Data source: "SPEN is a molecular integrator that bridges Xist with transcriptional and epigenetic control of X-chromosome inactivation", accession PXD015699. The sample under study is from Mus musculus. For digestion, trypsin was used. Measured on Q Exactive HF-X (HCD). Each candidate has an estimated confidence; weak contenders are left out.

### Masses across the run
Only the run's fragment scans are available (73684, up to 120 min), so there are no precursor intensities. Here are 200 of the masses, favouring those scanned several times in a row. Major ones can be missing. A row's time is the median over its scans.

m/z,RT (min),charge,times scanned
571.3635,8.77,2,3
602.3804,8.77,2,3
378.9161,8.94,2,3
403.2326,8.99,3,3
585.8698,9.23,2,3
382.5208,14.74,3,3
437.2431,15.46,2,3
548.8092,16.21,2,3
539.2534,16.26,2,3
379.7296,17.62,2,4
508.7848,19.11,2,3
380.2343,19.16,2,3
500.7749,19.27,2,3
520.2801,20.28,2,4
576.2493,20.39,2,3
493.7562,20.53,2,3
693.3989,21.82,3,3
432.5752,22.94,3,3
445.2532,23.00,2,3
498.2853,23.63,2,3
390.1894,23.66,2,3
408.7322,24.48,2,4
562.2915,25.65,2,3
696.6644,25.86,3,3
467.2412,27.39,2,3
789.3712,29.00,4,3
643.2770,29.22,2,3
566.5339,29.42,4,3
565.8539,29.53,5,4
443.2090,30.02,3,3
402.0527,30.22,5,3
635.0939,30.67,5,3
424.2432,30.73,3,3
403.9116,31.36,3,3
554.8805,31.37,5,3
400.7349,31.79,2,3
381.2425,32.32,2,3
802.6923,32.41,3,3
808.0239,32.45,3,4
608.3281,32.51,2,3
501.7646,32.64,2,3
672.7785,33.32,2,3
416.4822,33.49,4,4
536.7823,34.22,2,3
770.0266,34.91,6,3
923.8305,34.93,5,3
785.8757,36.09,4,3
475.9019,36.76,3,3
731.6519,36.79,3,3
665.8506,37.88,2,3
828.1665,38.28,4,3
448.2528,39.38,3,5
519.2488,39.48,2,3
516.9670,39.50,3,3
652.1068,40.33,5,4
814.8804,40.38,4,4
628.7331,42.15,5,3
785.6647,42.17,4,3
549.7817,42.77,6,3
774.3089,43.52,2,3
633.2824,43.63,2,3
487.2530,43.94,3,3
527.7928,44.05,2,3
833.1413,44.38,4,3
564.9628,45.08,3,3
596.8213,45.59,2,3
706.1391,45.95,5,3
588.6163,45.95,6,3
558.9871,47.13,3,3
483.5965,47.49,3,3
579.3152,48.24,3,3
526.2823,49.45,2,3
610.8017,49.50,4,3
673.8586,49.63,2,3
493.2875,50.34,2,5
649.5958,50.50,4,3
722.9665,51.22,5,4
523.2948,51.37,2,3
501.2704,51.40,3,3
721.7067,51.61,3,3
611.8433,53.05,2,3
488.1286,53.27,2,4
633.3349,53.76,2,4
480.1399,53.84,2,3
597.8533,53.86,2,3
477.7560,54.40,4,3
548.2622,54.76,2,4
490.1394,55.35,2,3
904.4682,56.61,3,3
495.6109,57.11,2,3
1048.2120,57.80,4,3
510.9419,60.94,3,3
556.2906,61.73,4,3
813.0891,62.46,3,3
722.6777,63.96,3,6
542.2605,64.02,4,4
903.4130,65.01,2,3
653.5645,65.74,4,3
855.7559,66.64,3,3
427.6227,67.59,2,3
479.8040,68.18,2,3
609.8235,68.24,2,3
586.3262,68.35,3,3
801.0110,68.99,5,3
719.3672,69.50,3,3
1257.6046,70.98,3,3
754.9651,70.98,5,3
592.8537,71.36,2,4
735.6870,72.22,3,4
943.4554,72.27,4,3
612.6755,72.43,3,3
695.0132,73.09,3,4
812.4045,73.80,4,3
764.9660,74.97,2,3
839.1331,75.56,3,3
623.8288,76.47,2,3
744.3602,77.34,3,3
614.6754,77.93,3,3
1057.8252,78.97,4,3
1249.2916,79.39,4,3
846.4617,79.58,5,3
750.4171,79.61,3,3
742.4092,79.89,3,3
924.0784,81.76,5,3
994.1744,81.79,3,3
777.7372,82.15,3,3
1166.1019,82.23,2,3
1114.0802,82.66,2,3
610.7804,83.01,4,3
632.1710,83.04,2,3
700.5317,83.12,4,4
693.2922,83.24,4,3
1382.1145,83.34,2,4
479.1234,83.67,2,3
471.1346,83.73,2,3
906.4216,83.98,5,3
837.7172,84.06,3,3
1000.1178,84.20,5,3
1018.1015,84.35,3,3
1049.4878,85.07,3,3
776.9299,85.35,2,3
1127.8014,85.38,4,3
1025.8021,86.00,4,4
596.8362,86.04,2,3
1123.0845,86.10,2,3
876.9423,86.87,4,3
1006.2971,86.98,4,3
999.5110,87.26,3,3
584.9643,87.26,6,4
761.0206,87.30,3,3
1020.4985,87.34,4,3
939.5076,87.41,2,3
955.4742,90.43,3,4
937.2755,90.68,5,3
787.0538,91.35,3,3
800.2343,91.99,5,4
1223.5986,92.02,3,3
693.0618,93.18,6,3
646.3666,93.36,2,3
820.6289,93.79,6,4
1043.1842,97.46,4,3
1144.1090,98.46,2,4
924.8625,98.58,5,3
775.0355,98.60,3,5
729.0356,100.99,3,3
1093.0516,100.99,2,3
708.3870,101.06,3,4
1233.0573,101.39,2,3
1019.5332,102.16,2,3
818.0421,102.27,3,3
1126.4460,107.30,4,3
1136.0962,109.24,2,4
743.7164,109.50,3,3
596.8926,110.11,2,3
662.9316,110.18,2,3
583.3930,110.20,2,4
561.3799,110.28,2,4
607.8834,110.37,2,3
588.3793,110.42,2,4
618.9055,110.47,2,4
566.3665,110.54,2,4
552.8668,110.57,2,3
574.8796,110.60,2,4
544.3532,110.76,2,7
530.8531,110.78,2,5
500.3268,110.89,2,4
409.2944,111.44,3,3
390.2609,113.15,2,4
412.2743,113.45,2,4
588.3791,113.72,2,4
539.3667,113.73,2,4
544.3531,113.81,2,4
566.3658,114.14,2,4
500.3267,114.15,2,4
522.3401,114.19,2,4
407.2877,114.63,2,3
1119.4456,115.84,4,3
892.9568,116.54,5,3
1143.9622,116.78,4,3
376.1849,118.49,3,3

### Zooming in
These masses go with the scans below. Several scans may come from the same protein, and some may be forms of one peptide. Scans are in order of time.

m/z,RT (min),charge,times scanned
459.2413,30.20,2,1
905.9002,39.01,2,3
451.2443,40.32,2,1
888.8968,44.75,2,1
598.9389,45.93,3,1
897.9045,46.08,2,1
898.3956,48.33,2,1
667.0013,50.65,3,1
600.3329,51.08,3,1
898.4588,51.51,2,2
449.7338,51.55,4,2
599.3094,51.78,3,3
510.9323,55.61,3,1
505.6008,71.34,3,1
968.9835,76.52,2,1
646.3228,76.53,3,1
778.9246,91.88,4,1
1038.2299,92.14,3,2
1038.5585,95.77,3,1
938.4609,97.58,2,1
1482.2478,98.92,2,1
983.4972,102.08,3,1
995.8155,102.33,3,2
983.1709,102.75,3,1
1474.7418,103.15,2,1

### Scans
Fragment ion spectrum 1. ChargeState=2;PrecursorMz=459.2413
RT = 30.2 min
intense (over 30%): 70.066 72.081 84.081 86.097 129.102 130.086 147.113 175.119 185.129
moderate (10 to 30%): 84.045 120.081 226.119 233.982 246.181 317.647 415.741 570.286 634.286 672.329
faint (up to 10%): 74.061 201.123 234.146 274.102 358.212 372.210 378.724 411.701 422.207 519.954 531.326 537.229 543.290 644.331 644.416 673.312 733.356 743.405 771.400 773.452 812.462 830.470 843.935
Identified fragments:
mz,ion
70.07,P immonium
72.08,V immonium
84.08,K-NH3 immonium
86.10,L/I immonium
129.10,y1-H2O
130.09,y1-NH3
147.11,y1
185.13,b2
201.12,y2-NH3
317.65,y6^2+
422.21,y4
537.23,y5
570.29,y6-CH4SO
634.29,y6
733.36,y7
Putative peptide: LAVPDGM[+15.9949]AK, probability 99%

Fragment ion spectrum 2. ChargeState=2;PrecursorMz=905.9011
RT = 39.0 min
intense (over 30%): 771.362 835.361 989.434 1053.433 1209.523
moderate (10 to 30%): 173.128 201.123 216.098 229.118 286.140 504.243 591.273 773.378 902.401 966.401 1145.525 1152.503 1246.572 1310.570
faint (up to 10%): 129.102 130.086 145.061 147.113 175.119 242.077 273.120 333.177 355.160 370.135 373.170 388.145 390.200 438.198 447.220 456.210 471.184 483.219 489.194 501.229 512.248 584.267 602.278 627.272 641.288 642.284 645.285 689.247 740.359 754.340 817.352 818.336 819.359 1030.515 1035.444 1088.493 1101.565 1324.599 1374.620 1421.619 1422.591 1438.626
Identified fragments:
mz,ion
129.10,y1-H2O
130.09,y1-NH3
145.06,internal-GS
147.11,y1
201.12,a2
216.10,internal-SQ
229.12,b2
273.12,internal-GSQ
286.14,b3
333.18,y3
355.16,b4-H2O
373.17,b4
388.15,internal-DGSQ
447.22,y4
483.22,b5-H2O
501.23,b5
504.24,y5
584.27,b6-H2O
591.27,y6
602.28,b6
641.29,b7-H2O
740.36,b8-H2O
771.36,y8-CH4SO
817.35,y8-H2O
818.34,y8-NH3
835.36,y8
902.40,y9-CH4SO
966.40,y9
989.43,y10-CH4SO
1053.43,y10
1145.53,y12-CH4SO
1152.50,y11
1209.52,y12
1246.57,y13-CH4SO
1310.57,y13
1438.63,y14
Putative peptide: LDGSQTGVSMPM[+15.9949]SGNGEK, probability 99%

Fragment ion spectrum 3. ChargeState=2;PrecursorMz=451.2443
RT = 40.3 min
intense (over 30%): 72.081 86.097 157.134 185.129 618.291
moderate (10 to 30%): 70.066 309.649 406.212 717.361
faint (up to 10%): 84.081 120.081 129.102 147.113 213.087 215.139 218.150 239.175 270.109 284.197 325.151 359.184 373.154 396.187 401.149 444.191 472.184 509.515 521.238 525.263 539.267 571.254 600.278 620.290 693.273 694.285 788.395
Against scan 1, the neutral mass is about 15.99 Da lighter. The peaks in common include scan 1's b2 and y1. Moved by the same mass, divided by the ion's charge: that scan's y4 to 406.21, y5 to 521.24, y6 to 618.29, y6^2+ to 309.65, y7 to 717.36.
Identified fragments:
mz,ion
70.07,P immonium
72.08,V immonium
84.08,K-NH3 immonium
86.10,L/I immonium
129.10,y1-H2O
147.11,y1
157.13,a2
185.13,b2
213.09,internal-PD
218.15,y2
270.11,internal-PDG
284.20,b3
309.65,y6^2+
359.18,y7^2+
401.15,internal-PDGM
406.21,y4
472.18,internal-PDGMA
521.24,y5
600.28,y6-H2O
618.29,y6
717.36,y7
788.40,y8
Putative peptide: LAVPDGMAK, probability 99%

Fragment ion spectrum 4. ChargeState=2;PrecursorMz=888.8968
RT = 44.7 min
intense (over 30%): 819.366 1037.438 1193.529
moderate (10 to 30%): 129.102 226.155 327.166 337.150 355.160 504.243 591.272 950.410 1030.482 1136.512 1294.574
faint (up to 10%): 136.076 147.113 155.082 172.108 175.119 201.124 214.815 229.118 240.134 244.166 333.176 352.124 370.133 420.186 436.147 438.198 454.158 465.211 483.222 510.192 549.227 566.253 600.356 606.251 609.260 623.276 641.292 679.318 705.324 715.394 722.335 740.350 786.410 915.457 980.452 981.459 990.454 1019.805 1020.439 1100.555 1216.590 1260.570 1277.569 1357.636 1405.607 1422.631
Relative to scan 2, this peptide measures about 34.01 Da lighter. The peaks in common include scan 2's b2, y1, y3, y5 and y6.
Identified fragments:
mz,ion
129.10,y1-H2O
147.11,y1
201.12,a2
229.12,b2
327.17,a4
333.18,y3
337.15,b4-H2O
355.16,b4
370.13,internal-DGS[-18.0106]Q
465.21,b5-H2O
483.22,b5
504.24,y5
566.25,b6-H2O
591.27,y6
623.28,b7-H2O
641.29,b7
740.35,b8
819.37,y8
950.41,y9
1037.44,y10
1136.51,y11
1193.53,y12
1294.57,y13
1405.61,y14-NH3
1422.63,y14
Putative peptide: LDGS[-18.0106]QTGVSMPMSGNGEK, probability 85%

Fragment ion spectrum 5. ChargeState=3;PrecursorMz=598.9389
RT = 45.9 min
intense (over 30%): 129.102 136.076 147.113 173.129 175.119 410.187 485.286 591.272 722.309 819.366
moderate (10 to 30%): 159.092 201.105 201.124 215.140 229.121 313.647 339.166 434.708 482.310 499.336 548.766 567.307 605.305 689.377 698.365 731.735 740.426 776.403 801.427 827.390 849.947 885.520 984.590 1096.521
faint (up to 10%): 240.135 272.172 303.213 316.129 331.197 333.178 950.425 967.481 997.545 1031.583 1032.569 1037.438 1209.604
Relative to scan 2, this peptide measures about 15.99 Da lighter. Shared peaks include that scan's b2, y1, y3 and y6. Moved by the same mass: scan 2's y8 to 819.37, y10 to 1037.44.
Identified fragments:
mz,ion
129.10,y1-H2O
147.11,y1
201.12,a2
229.12,b2
333.18,y3
410.19,y8^2+
591.27,y6
722.31,y7
819.37,y8
827.39,b9-H2O
1037.44,y10
Putative peptide: LDGSQTGVSMPMSGNGEK, probability 90%

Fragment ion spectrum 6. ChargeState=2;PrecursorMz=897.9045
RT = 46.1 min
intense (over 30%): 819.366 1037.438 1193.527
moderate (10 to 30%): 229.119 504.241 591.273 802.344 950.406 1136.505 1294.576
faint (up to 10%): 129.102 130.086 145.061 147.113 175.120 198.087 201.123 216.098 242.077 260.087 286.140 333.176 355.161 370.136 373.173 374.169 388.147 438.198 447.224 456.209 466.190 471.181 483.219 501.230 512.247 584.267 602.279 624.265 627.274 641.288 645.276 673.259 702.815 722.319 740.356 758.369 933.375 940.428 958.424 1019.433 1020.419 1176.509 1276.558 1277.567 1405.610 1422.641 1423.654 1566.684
The same neutral mass as scan 5, at another charge and at about the same time. Recurring here: that scan's b2, y1, y3, y6, y7, y8 and y10.
Identified fragments:
mz,ion
129.10,y1-H2O
130.09,y1-NH3
145.06,internal-GS
147.11,y1
198.09,internal-SQ-H2O
201.12,a2
216.10,internal-SQ
229.12,b2
242.08,internal-DGS-H2O
260.09,internal-DGS
286.14,b3
333.18,y3
355.16,b4-H2O
373.17,b4
374.17,internal-GSQT
388.15,internal-DGSQ
447.22,y4
483.22,b5-H2O
501.23,b5
504.24,y5
584.27,b6-H2O
591.27,y6
602.28,b6
641.29,b7-H2O
702.82,y14-H2O^2+
722.32,y7
740.36,b8-H2O
758.37,b8
802.34,y8-NH3
819.37,y8
933.38,y9-NH3
950.41,y9
958.42,b10-H2O
1019.43,y10-H2O
1020.42,y10-NH3
1037.44,y10
1136.51,y11
1176.51,y12-NH3
1193.53,y12
1276.56,y13-H2O
1277.57,y13-H2O isotope
1294.58,y13
1405.61,y14-NH3
1422.64,y14
1423.65,y14 isotope
1566.68,y16
Putative peptide: LDGSQTGVSMPMSGNGEK, probability 99%

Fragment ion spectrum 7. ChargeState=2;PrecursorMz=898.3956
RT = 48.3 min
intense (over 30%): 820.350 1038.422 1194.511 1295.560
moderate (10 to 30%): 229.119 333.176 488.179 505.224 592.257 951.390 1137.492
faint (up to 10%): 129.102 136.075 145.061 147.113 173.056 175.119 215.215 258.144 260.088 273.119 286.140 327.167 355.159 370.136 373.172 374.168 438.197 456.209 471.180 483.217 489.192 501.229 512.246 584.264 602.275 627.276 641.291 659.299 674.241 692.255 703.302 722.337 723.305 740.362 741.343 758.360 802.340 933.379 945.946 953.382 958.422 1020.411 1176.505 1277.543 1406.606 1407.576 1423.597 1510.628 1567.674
Against scan 5, this peptide measures about 0.98 Da heavier. The peaks in common include scan 5's b2, y1 and y3. Moved by the same mass: scan 5's y6 to 592.26, y8 to 820.35, y10 to 1038.42.
Identified fragments:
mz,ion
129.10,y1-H2O
145.06,internal-GS
147.11,y1
173.06,internal-DG
229.12,b2
258.14,a3
260.09,internal-DGS
273.12,internal-GSQ
286.14,b3
333.18,y3
355.16,b4-H2O
373.17,b4
374.17,internal-GSQT
483.22,b5-H2O
488.18,internal-PMSGN[+0.9840]
501.23,b5
505.22,y5
584.26,b6-H2O
592.26,y6
602.28,b6
641.29,b7-H2O
659.30,b7
703.30,y14-H2O^2+
740.36,b8-H2O
741.34,b8-NH3
758.36,b8
802.34,y8-H2O
820.35,y8
933.38,y9-H2O
951.39,y9
958.42,b10-H2O
1020.41,y10-H2O
1038.42,y10
1137.49,y11
1176.51,y12-H2O
1194.51,y12
1277.54,y13-H2O
1295.56,y13
1567.67,y16
Putative peptide: LDGSQTGVSMPMSGN[+0.9840]GEK, probability 98%

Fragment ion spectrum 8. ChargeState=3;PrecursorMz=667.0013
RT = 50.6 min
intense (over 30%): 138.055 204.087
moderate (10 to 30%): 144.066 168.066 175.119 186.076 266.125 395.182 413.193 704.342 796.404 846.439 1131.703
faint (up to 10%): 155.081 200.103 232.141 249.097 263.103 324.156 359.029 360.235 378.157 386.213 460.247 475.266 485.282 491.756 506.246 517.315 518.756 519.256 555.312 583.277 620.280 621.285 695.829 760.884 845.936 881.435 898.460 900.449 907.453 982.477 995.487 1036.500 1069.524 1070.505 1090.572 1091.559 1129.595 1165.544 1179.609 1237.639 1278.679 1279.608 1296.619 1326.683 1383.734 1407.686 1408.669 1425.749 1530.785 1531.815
Identified fragments:
mz,ion
138.06,ox HexNAc fragment
144.07,ox HexNAc fragment
168.07,ox HexNAc-2H2O
186.08,ox HexNAc-H2O
204.09,ox HexNAc
249.10,b2-NH3
266.13,b2
324.16,b5^2+
395.18,b3-H2O
413.19,b3
518.76,b8^2+
519.26,b8^2+ isotope
583.28,b9^2+
695.83,b11-NH3^2+
704.34,b11^2+
760.88,b12^2+
796.40,b13^2+
845.94,b14^2+
846.44,b14^2+ isotope
898.46,Y0^2+
907.45,b7
1036.50,b8
1165.54,b9
1383.73,y12
1407.69,b11
1530.79,y13
Putative peptide: HQFPHFLEENKIAVS[+203.0794], probability 90%

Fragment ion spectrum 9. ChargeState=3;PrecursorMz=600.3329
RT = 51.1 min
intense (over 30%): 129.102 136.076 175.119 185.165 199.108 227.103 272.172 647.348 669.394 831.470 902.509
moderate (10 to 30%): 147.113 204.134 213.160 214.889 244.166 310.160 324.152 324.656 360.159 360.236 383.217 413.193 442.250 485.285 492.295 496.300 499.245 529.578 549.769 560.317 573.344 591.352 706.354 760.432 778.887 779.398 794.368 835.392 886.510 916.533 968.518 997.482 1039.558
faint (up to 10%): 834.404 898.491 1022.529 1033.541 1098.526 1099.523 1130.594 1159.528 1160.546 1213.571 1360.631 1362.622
Identified fragments:
mz,ion
175.12,y1
360.24,y3
560.32,y5
647.35,y6
669.39,b6
760.43,y7
779.40,y15^2+
831.47,y8
902.51,y9
968.52,b9
1022.53,b10-NH3
1033.54,y10
1039.56,b10
1130.59,y11
Putative peptide: KLAIENPMAALSAEGKR, probability 99%

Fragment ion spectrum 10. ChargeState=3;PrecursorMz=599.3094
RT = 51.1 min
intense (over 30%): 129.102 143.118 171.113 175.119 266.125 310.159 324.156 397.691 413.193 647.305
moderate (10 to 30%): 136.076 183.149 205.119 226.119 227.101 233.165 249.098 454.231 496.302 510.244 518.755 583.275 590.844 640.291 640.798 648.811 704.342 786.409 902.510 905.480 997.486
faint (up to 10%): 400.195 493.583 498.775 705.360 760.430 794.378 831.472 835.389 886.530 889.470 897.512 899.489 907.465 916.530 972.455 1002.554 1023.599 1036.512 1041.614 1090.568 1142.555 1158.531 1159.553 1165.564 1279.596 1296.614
Identified fragments:
mz,ion
143.12,internal-AV-CO
171.11,internal-AV
205.12,y2
249.10,b2-NH3
266.13,b2
324.16,b5^2+
397.69,b6^2+
413.19,b3
454.23,b7^2+
510.24,b4
518.76,b8^2+
583.28,b9^2+
640.29,b10^2+
640.80,b10^2+ isotope
647.31,b5
704.34,b11^2+
760.43,y7
794.38,b6
889.47,y8
907.47,b7
1002.55,y9
1036.51,b8
1165.56,b9
1279.60,b10
Putative peptide: HQFPHFLEENKIAVS, probability 99%

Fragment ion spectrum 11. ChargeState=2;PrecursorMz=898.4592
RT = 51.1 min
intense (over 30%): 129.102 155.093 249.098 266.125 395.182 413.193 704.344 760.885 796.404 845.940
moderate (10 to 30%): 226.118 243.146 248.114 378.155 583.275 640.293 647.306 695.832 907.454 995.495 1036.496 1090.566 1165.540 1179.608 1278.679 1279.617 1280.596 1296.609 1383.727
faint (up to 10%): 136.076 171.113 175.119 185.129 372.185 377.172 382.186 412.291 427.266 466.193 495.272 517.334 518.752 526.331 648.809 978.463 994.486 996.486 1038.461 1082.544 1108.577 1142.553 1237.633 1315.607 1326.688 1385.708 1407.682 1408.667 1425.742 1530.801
Same neutral mass as scan 10, at another charge and at about the same time. Shared peaks include that scan's b5, b7, b8, b8^2+, b9, b9^2+, b10^2+ and b11^2+.
Identified fragments:
mz,ion
171.11,internal-AV
185.13,internal-IA
243.15,internal-NK
248.11,b2-H2O
249.10,b2-NH3
266.13,b2
372.19,internal-ENK
382.19,internal-FPH
395.18,b3-H2O
412.29,internal-KIAV
413.19,b3
427.27,internal-NKIA
495.27,internal-PHFL
517.33,y5
518.75,b8^2+
583.28,b9^2+
640.29,b10^2+
647.31,b5
695.83,b11-NH3^2+
704.34,b11^2+
760.89,b12^2+
796.40,b13^2+
845.94,b14^2+
907.45,b7
1036.50,b8
1165.54,b9
1383.73,y12
1407.68,b11
1530.80,y13
Putative peptide: HQFPHFLEENKIAVS, probability 99%

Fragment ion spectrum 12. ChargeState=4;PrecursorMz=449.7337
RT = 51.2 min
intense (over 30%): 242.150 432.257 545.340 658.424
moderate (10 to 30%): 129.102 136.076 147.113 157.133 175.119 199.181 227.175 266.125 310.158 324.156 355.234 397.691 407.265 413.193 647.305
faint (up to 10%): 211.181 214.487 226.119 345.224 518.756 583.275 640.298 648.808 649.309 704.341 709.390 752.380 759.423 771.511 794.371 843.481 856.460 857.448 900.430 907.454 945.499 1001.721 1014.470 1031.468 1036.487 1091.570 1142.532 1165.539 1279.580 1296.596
Same neutral mass as scan 10, at another charge and at about the same time. Recurring here: scan 10's b6^2+, b7, b8^2+, b9, b9^2+, b10, b10^2+ and b11^2+.
Identified fragments:
mz,ion
266.13,b2
324.16,b5^2+
397.69,b6^2+
413.19,b3
518.76,b8^2+
583.28,b9^2+
640.30,b10^2+
647.31,b5
704.34,b11^2+
752.38,b12-NH3^2+
794.37,b6
907.45,b7
1036.49,b8
1165.54,b9
1279.58,b10
Putative peptide: HQFPHFLEENKIAVS, probability 99%

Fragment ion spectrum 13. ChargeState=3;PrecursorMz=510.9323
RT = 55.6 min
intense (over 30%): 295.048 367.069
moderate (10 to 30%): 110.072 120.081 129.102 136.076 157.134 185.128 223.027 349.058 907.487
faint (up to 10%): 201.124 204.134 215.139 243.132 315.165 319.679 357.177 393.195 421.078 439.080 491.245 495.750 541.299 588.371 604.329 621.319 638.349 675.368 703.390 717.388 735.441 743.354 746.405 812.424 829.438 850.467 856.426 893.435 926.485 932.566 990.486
Identified fragments:
mz,ion
129.10,y1-H2O
157.13,a2
185.13,b2
204.13,y2
315.17,y3-H2O
357.18,internal-IEN
491.25,y5
495.75,y10^2+
541.30,b5
604.33,y6
621.32,b6-NH3
638.35,b6
675.37,y7
746.41,y8
829.44,y9-CH4SO
856.43,b8
893.44,y9
990.49,y10
Putative peptide: LAIENPM[+15.9949]AALSAEGK, probability 99%

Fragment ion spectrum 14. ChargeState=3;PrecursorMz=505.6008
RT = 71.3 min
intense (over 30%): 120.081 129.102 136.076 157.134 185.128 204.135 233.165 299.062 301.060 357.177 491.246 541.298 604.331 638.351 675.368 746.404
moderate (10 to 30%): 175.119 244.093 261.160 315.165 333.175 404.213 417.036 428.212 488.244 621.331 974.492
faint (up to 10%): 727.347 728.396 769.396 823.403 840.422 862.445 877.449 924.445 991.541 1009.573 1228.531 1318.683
Against scan 13, this peptide measures about 15.99 Da lighter. The peaks in common include scan 13's b2, b5, b6, y2, y5, y6, y7 and y8. Shifted by that mass: that scan's b8 to 840.42, y9 to 877.45, y10 to 974.49.
Identified fragments:
mz,ion
129.10,y1-H2O
157.13,a2
185.13,b2
204.14,y2
244.09,internal-EN
315.17,y3-H2O
333.18,y3
357.18,internal-IEN
404.21,y4
428.21,internal-AIEN
491.25,y5
541.30,b5
604.33,y6
638.35,b6
675.37,y7
728.40,y8-H2O
746.40,y8
769.40,b7
823.40,b8-NH3
840.42,b8
877.45,y9
974.49,y10
Putative peptide: LAIENPMAALSAEGK, probability 99%

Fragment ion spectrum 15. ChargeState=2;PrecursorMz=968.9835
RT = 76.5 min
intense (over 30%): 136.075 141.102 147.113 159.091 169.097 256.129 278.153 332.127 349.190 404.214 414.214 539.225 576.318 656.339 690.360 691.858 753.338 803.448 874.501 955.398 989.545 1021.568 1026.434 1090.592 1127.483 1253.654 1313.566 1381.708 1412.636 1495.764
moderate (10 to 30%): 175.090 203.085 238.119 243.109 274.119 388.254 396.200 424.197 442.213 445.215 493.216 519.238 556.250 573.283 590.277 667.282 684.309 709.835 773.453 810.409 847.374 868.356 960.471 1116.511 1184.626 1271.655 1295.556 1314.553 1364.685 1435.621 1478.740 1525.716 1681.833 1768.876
Identified fragments:
mz,ion
136.08,Y immonium
141.10,a2
147.11,y1
159.09,W immonium
169.10,b2
175.09,internal-AM-CO
203.09,internal-AM
238.12,b3-H2O
243.11,internal-NQ
256.13,b3
274.12,internal-SW
278.15,y2
349.19,y3
414.21,a4
424.20,b4-H2O
442.21,b4
539.23,b5-NH3
556.25,b5
576.32,y6
667.28,b6-NH3
684.31,b6
690.36,y7
803.45,y8
847.37,b7
960.47,p-NH3^2+
989.55,y10
1090.59,y11
1116.51,b10-H2O
1253.65,y12
1364.69,y13-NH3
1381.71,y13
1478.74,y14-NH3
1495.76,y14
1681.83,y15
1768.88,y16
Putative peptide: PASWNQYTSVLNGGLAMK, probability 99%

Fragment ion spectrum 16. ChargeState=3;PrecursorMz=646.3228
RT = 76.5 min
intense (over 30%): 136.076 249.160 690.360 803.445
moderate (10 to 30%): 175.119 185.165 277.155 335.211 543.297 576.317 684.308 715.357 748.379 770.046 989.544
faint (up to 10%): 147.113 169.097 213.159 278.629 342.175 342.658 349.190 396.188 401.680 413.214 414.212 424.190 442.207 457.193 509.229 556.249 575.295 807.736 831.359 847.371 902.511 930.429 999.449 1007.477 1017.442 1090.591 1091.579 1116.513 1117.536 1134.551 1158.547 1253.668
Same neutral mass as scan 15, in a different charge state and at about the same time. Shared peaks include scan 15's b7, y1, y3, y6, y7, y8, y10 and y11.
Identified fragments:
mz,ion
136.08,Y immonium
147.11,y1
169.10,b2
185.17,internal-VL-CO
213.16,internal-VL
342.18,internal-LNGG
349.19,y3
414.21,a4
442.21,b4
556.25,b5
576.32,y6
684.31,b6
690.36,y7
748.38,y14^2+
803.45,y8
847.37,b7
902.51,y9
989.54,y10
1017.44,b9-H2O
1090.59,y11
1116.51,b10-H2O
Putative peptide: PASWNQYTSVLNGGLAMK, probability 99%

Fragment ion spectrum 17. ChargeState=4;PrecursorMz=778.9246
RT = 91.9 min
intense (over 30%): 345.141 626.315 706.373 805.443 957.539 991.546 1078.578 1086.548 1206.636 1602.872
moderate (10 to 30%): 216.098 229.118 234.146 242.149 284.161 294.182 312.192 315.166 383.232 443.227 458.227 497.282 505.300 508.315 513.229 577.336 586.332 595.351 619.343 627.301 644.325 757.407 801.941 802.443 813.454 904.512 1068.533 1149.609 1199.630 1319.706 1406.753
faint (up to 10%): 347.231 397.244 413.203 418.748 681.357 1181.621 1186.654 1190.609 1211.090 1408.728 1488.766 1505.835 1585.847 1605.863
Identified fragments:
mz,ion
216.10,b2
234.15,y2
242.15,internal-IQ
284.16,internal-PVS
294.18,internal-IPT-H2O
312.19,internal-IPT
315.17,internal-SGGI
345.14,b3
347.23,y3
397.24,internal-LPVS
458.23,b4
505.30,y5
508.32,internal-PTLPV
595.35,internal-PTLPVS
619.34,y6
626.32,b6-H2O
627.30,b6-NH3
644.33,b6
706.37,y7
757.41,b7
801.94,y17^2+
802.44,y17^2+ isotope
805.44,y8
904.51,y9
957.54,y20^2+
991.55,y10
1068.53,b11-H2O
1078.58,y11
1086.55,b11
1149.61,y12
1181.62,b12-H2O
1199.63,b12
1206.64,y13
1406.75,y15
1505.84,y16
1585.85,y17-NH3
1602.87,y17
Putative peptide: TNEISVIQSGGIPTLPVSLGASSVVSNGTISK, probability 99%

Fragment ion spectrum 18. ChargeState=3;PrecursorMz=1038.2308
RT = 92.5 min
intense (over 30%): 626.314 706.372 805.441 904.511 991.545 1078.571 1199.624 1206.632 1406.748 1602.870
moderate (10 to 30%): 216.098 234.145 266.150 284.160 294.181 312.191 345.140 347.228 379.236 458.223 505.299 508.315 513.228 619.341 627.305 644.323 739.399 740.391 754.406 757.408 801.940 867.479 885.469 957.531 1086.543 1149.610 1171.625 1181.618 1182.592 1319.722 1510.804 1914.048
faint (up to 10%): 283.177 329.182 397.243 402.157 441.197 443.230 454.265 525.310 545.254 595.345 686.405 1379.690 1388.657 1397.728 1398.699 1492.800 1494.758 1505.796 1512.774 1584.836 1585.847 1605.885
Same neutral mass as scan 17, in a different charge state. Recurring here: that scan's y10, y11, y12, y13, y15, y17, y17^2+ and y20^2+.
Identified fragments:
mz,ion
216.10,b2
234.15,y2
266.15,internal-PVS-H2O
284.16,internal-PVS
294.18,internal-IPT-H2O
312.19,internal-IPT
329.18,internal-IQS
345.14,b3
347.23,y3
397.24,internal-LPVS
441.20,b4-NH3
454.27,internal-PVSLG
458.22,b4
505.30,y5
508.32,internal-PTLPV
545.25,b5
595.35,internal-PTLPVS
619.34,y6
626.31,b6-H2O
627.31,b6-NH3
644.32,b6
706.37,y7
739.40,b7-H2O
757.41,b7
801.94,y17^2+
805.44,y8
885.47,b8
904.51,y9
957.53,y20^2+
991.55,y10
1078.57,y11
1086.54,b11
1149.61,y12
1171.63,a12
1181.62,b12-H2O
1182.59,b12-NH3
1199.62,b12
1206.63,y13
1319.72,y14
1397.73,b14
1406.75,y15
1492.80,b15-H2O
1510.80,b15
1585.85,y17-NH3
1602.87,y17
1914.05,y20
Putative peptide: TNEISVIQSGGIPTLPVSLGASSVVSNGTISK, probability 99%

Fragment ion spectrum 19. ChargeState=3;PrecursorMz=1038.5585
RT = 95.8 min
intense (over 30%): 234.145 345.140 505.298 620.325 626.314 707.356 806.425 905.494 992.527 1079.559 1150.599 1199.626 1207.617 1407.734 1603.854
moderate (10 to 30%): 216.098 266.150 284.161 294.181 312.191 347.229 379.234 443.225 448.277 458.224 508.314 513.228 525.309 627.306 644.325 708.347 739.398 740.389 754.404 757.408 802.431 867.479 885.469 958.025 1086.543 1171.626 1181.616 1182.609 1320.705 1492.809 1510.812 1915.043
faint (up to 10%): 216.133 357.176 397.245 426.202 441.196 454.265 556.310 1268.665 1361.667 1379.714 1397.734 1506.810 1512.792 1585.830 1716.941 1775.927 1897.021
Compared with scan 18, the neutral mass is about 0.98 Da heavier. Recurring here: scan 18's b8, b11, b12, b14, b15, y2, y3 and y5. Shifted by that mass: scan 18's y6 to 620.33, y7 to 707.36, y8 to 806.43, y9 to 905.49, y10 to 992.53.
Identified fragments:
mz,ion
216.10,b2
216.13,y2-H2O
234.15,y2
266.15,internal-PVS-H2O
284.16,internal-PVS
294.18,internal-IPT-H2O
312.19,internal-IPT
345.14,b3
347.23,y3
357.18,internal-NEI
397.25,internal-LPVS
441.20,b4-NH3
448.28,y4
454.27,internal-PVSLG
458.22,b4
505.30,y5
508.31,internal-PTLPV
620.33,y6
626.31,b6-H2O
644.33,b6
707.36,y7
739.40,b7-H2O
740.39,b7-NH3
757.41,b7
802.43,y17^2+
806.43,y8
885.47,b8
905.49,y9
958.03,y20^2+
992.53,y10
1079.56,y11
1086.54,b11
1150.60,y12
1171.63,a12
1181.62,b12-H2O
1182.61,b12-NH3
1199.63,b12
1207.62,y13
1320.71,y14
1379.71,b14-H2O
1397.73,b14
1407.73,y15
1492.81,b15-H2O
1506.81,y16
1510.81,b15
1585.83,y17-H2O
1603.85,y17
1716.94,y18
1897.02,y20-H2O
1915.04,y20
Putative peptide: TNEISVIQSGGIPTLPVSLGASSVVSN[+0.9840]GTISK, probability 99%

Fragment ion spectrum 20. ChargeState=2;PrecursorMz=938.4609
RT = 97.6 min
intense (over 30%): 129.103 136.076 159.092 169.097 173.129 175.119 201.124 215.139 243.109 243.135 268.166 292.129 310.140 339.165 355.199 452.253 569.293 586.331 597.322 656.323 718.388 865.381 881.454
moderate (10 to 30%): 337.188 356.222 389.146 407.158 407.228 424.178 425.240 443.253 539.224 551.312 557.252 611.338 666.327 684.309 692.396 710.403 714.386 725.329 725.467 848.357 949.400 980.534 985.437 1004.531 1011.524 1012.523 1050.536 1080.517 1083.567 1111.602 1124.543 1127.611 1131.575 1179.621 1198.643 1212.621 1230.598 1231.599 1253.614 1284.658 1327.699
Identified fragments:
mz,ion
136.08,Y immonium
159.09,W immonium
215.14,a2
243.14,b2
268.17,internal-PAV
292.13,y2-H2O
310.14,y2
355.20,internal-SPAV
356.22,b3
407.16,y3-NH3
424.18,y3
425.24,b4-H2O
443.25,b4
569.29,internal-PAVSVD
611.34,b6
684.31,internal-PASWNQ
692.40,b7-H2O
710.40,b7
848.36,y7-NH3
865.38,y7
1011.52,b10
1012.52,b10 isotope
1179.62,b12
Putative peptide: ELLSPAVSVDPASWNQY, probability 99%

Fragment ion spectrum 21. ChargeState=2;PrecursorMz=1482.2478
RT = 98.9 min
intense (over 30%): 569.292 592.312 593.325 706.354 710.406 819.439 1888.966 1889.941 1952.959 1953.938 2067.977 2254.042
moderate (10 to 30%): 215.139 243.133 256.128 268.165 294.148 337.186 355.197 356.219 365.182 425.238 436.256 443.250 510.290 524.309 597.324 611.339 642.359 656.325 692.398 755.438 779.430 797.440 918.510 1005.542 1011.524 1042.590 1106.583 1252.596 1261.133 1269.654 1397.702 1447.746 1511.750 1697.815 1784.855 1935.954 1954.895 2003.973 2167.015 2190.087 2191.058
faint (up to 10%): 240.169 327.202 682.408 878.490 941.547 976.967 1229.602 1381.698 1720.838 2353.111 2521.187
Relative to scan 20, this peptide measures about 1087.57 Da heavier. Recurring here: that scan's b2, b3, b4, b6, b7 and b10. Moved by the same mass: that scan's y2 to 1397.70 (y13 here), y3 to 1511.75 (y14 here), y7 to 1952.96 (y18 here).
Identified fragments:
mz,ion
215.14,a2
243.13,b2
256.13,internal-SPA
268.17,internal-PAV
294.15,y2
327.20,internal-VLN
355.20,internal-SPAV
356.22,b3
365.18,y3
425.24,b4-H2O
443.25,b4
569.29,internal-PAVSVD
592.31,y6
593.33,b6-H2O
611.34,b6
642.36,y7-CH4SO
682.41,a7
692.40,b7-H2O
706.35,y7
710.41,b7
755.44,y8-CH4SO
779.43,b8-H2O
797.44,b8
819.44,y8
878.49,b9-H2O
918.51,y9
976.97,y18^2+
1005.54,y10
1011.52,b10
1042.59,y11-CH4SO
1106.58,y11
1252.60,y24-NH3^2+
1261.13,y24^2+
1269.65,y12
1397.70,y13
1447.75,y14-CH4SO
1511.75,y14
1697.82,y15
1784.86,y16
1935.95,y18-NH3
1952.96,y18
2003.97,y19-CH4SO
2067.98,y19
2167.02,y20
2190.09,y21-CH4SO
2254.04,y21
2353.11,y22
Putative peptide: ELLSPAVSVDPASWNQYTSVLNGGLAM[+15.9949]K, probability 99%

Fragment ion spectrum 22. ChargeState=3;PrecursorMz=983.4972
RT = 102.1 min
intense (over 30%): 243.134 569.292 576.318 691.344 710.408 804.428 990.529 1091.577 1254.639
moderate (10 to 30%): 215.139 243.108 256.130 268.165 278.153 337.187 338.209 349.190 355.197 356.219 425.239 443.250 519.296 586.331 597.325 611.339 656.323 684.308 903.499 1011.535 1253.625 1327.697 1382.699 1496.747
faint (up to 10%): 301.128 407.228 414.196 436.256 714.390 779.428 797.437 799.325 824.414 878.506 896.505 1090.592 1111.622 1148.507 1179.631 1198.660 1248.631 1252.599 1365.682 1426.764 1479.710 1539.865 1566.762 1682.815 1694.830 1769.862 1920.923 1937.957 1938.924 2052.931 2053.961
Compared with scan 21, the neutral mass is about 15.01 Da lighter. The peaks in common include that scan's b2, b3, b4, b6, b7, b8 and b10. Shifted by that mass: scan 21's y7 to 691.34, y8 to 804.43, y9 to 903.50, y10 to 990.53, y11 to 1091.58.
Identified fragments:
mz,ion
215.14,a2
243.11,internal-NQ
243.13,b2
256.13,internal-SPA
268.17,internal-PAV
278.15,y2
301.13,internal-WN
338.21,b3-H2O
349.19,y3
355.20,internal-SPAV
356.22,b3
425.24,b4-H2O
443.25,b4
519.30,y5
569.29,internal-PAVSVD
576.32,y6
611.34,b6
684.31,internal-PASWNQ
691.34,y7
710.41,b7
779.43,b8-H2O
797.44,b8
804.43,y8
878.51,b9-H2O
896.51,b9
903.50,y9
990.53,y10
1011.54,b10
1091.58,y11
1179.63,b12
1253.63,y24^2+
1254.64,y12
1365.68,y13-NH3
1382.70,y13
1479.71,y14-NH3
1496.75,y14
1682.82,y15
1694.83,b16
1769.86,y16
1920.92,y18-NH3
1937.96,y18
Putative peptide: ELLSPAVSVDPASWNQYTSVLN[+0.9840]GGLAMK, probability 99%

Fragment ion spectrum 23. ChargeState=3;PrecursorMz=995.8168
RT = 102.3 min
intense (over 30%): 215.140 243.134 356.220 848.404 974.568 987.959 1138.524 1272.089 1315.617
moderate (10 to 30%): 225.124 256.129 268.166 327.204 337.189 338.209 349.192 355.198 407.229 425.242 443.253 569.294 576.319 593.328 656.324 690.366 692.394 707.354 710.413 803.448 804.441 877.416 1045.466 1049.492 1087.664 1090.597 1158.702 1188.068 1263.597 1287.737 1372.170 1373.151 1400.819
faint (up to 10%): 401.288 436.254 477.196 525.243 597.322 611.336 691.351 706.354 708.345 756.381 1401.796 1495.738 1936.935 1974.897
Relative to scan 21, the neutral mass is about 21.95 Da heavier. Shared peaks include that scan's b2, b3, b4, b6 and b7. Moved by the same mass, divided by the ion's charge: that scan's y24^2+ to 1272.09.
Identified fragments:
mz,ion
215.14,a2
225.12,b2-H2O
243.13,b2
256.13,internal-SPA
268.17,internal-PAV
327.20,internal-VLN
338.21,b3-H2O
349.19,y3
355.20,internal-SPAV
356.22,b3
425.24,b4-H2O
443.25,b4
576.32,y6
593.33,b6-H2O
611.34,b6
690.37,y7
691.35,y13^2+
692.39,b7-H2O
710.41,b7
803.45,y8
877.42,y25^3+
1045.47,y19^2+
1049.49,b10
1090.60,y11
1138.52,y21^2+
1188.07,y22^2+
1263.60,y24-NH3^2+
1272.09,y24^2+
1315.62,y25^2+
1372.17,y26^2+
1495.74,y14
1936.94,y18
Putative peptide: ELLSPAVSVDPASWNQYTSVLNGGLAMK and a calcium ion in place of two protons (+37.947 Da), position not fixed by the fragments, probability 90%

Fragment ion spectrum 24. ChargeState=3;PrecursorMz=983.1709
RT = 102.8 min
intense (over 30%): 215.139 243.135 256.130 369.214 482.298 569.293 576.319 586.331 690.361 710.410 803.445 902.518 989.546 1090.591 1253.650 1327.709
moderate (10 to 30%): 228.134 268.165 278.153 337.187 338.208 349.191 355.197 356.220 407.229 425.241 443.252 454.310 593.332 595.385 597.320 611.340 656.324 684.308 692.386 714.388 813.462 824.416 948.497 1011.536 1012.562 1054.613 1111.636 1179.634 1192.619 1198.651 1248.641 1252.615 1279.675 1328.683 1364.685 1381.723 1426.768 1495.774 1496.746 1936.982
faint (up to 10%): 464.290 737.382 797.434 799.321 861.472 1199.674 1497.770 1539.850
Against scan 22, the neutral mass is about 0.98 Da lighter. The peaks in common include scan 22's b6, b7, b8, b10, b12, y2, y3 and y6. Shifted by that mass: that scan's y7 to 690.36, y8 to 803.45, y9 to 902.52, y10 to 989.55, y11 to 1090.59.
Identified fragments:
mz,ion
215.14,a2
228.13,internal-LN
243.14,b2
256.13,internal-SPA
268.17,internal-PAV
278.15,y2
338.21,b3-H2O
349.19,y3
355.20,internal-SPAV
356.22,b3
369.21,internal-LSPA
425.24,b4-H2O
443.25,b4
569.29,internal-PAVSVD
576.32,y6
593.33,b6-H2O
611.34,b6
684.31,internal-PASWNQ
690.36,y7
692.39,b7-H2O
710.41,b7
797.43,b8
803.45,y8
902.52,y9
989.55,y10
1011.54,b10
1090.59,y11
1179.63,b12
1248.64,b13-H2O
1253.65,y12
1364.69,y13-NH3
1381.72,y13
1495.77,y14
1936.98,y18
Putative peptide: ELLSPAVSVDPASWNQYTSVLNGGLAMK, probability 99%

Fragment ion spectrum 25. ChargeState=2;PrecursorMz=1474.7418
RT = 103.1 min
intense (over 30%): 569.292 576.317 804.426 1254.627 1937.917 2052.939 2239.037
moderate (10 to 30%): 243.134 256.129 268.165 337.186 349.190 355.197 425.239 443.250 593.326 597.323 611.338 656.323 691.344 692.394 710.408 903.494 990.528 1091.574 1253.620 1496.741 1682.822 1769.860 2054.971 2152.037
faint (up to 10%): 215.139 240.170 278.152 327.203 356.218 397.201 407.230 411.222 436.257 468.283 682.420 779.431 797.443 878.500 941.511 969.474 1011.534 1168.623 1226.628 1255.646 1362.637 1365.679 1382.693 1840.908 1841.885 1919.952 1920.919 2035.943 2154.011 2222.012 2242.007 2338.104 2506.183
The same neutral mass as scan 22, in a different charge state. Recurring here: that scan's y10, y11, y12, y13, y14, y15, y16 and y24^2+.
Identified fragments:
mz,ion
215.14,a2
243.13,b2
256.13,internal-SPA
268.17,internal-PAV
278.15,y2
349.19,y3
355.20,internal-SPAV
356.22,b3
425.24,b4-H2O
443.25,b4
569.29,internal-PAVSVD
576.32,y6
593.33,b6-H2O
611.34,b6
691.34,y7
692.39,b7-H2O
710.41,b7
779.43,b8-H2O
797.44,b8
804.43,y8
878.50,b9-H2O
903.49,y9
969.47,y18^2+
990.53,y10
1011.53,b10
1091.57,y11
1253.62,y24^2+
1254.63,y12
1365.68,y13-NH3
1382.69,y13
1496.74,y14
1682.82,y15
1769.86,y16
1920.92,y18-NH3
2035.94,y19-NH3
2152.04,y20
Putative peptide: ELLSPAVSVDPASWNQYTSVLN[+0.9840]GGLAMK, probability 99%

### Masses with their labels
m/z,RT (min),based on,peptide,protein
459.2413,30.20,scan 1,LAVPDGM[+15.9949]AK,Sall4
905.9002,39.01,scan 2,LDGSQTGVSMPM[+15.9949]SGNGEK,Sall4
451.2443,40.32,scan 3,LAVPDGMAK,Sall4
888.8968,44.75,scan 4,LDGS[-18.0106]QTGVSMPMSGNGEK,Sall4
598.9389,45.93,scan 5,LDGSQTGVSMPMSGNGEK,Sall4
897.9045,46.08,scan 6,LDGSQTGVSMPMSGNGEK,Sall4
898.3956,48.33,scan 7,LDGSQTGVSMPMSGN[+0.9840]GEK,Sall4
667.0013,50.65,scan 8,HQFPHFLEENKIAVS[+203.0794],Sall4
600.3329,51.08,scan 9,KLAIENPMAALSAEGKR,Sall4
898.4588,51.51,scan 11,HQFPHFLEENKIAVS,Sall4
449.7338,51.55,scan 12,HQFPHFLEENKIAVS,Sall4
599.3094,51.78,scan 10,HQFPHFLEENKIAVS,Sall4
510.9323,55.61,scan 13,LAIENPM[+15.9949]AALSAEGK,Sall4
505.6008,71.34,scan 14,LAIENPMAALSAEGK,Sall4
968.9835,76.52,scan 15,PASWNQYTSVLNGGLAMK,Sall4
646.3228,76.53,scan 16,PASWNQYTSVLNGGLAMK,Sall4
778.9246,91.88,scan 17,TNEISVIQSGGIPTLPVSLGASSVVSNGTISK,Sall4
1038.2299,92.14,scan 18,TNEISVIQSGGIPTLPVSLGASSVVSNGTISK,Sall4
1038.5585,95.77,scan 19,TNEISVIQSGGIPTLPVSLGASSVVSN[+0.9840]GTISK,Sall4
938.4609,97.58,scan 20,ELLSPAVSVDPASWNQY,Sall4
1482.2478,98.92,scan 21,ELLSPAVSVDPASWNQYTSVLNGGLAM[+15.9949]K,Sall4
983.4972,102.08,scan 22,ELLSPAVSVDPASWNQYTSVLN[+0.9840]GGLAMK,Sall4
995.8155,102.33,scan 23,"ELLSPAVSVDPASWNQYTSVLNGGLAMK and a calcium ion in place of two protons (+37.947 Da), position not fixed by the fragments",Sall4
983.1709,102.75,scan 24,ELLSPAVSVDPASWNQYTSVLNGGLAMK,Sall4
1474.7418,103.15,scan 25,ELLSPAVSVDPASWNQYTSVLN[+0.9840]GGLAMK,Sall4

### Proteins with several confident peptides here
- Scans 1, 2, 3, 4, 5, 6, 7, 8, 9, 10, 11, 12, 13, 14, 15, 16, 17, 18, 19, 20, 21, 22, 23, 24 and 25: 9 peptides of Sal-like protein 4 (Sall4, Q8BX22). These scans cover residues 942-958 and 966-1067 of its 1067 residues.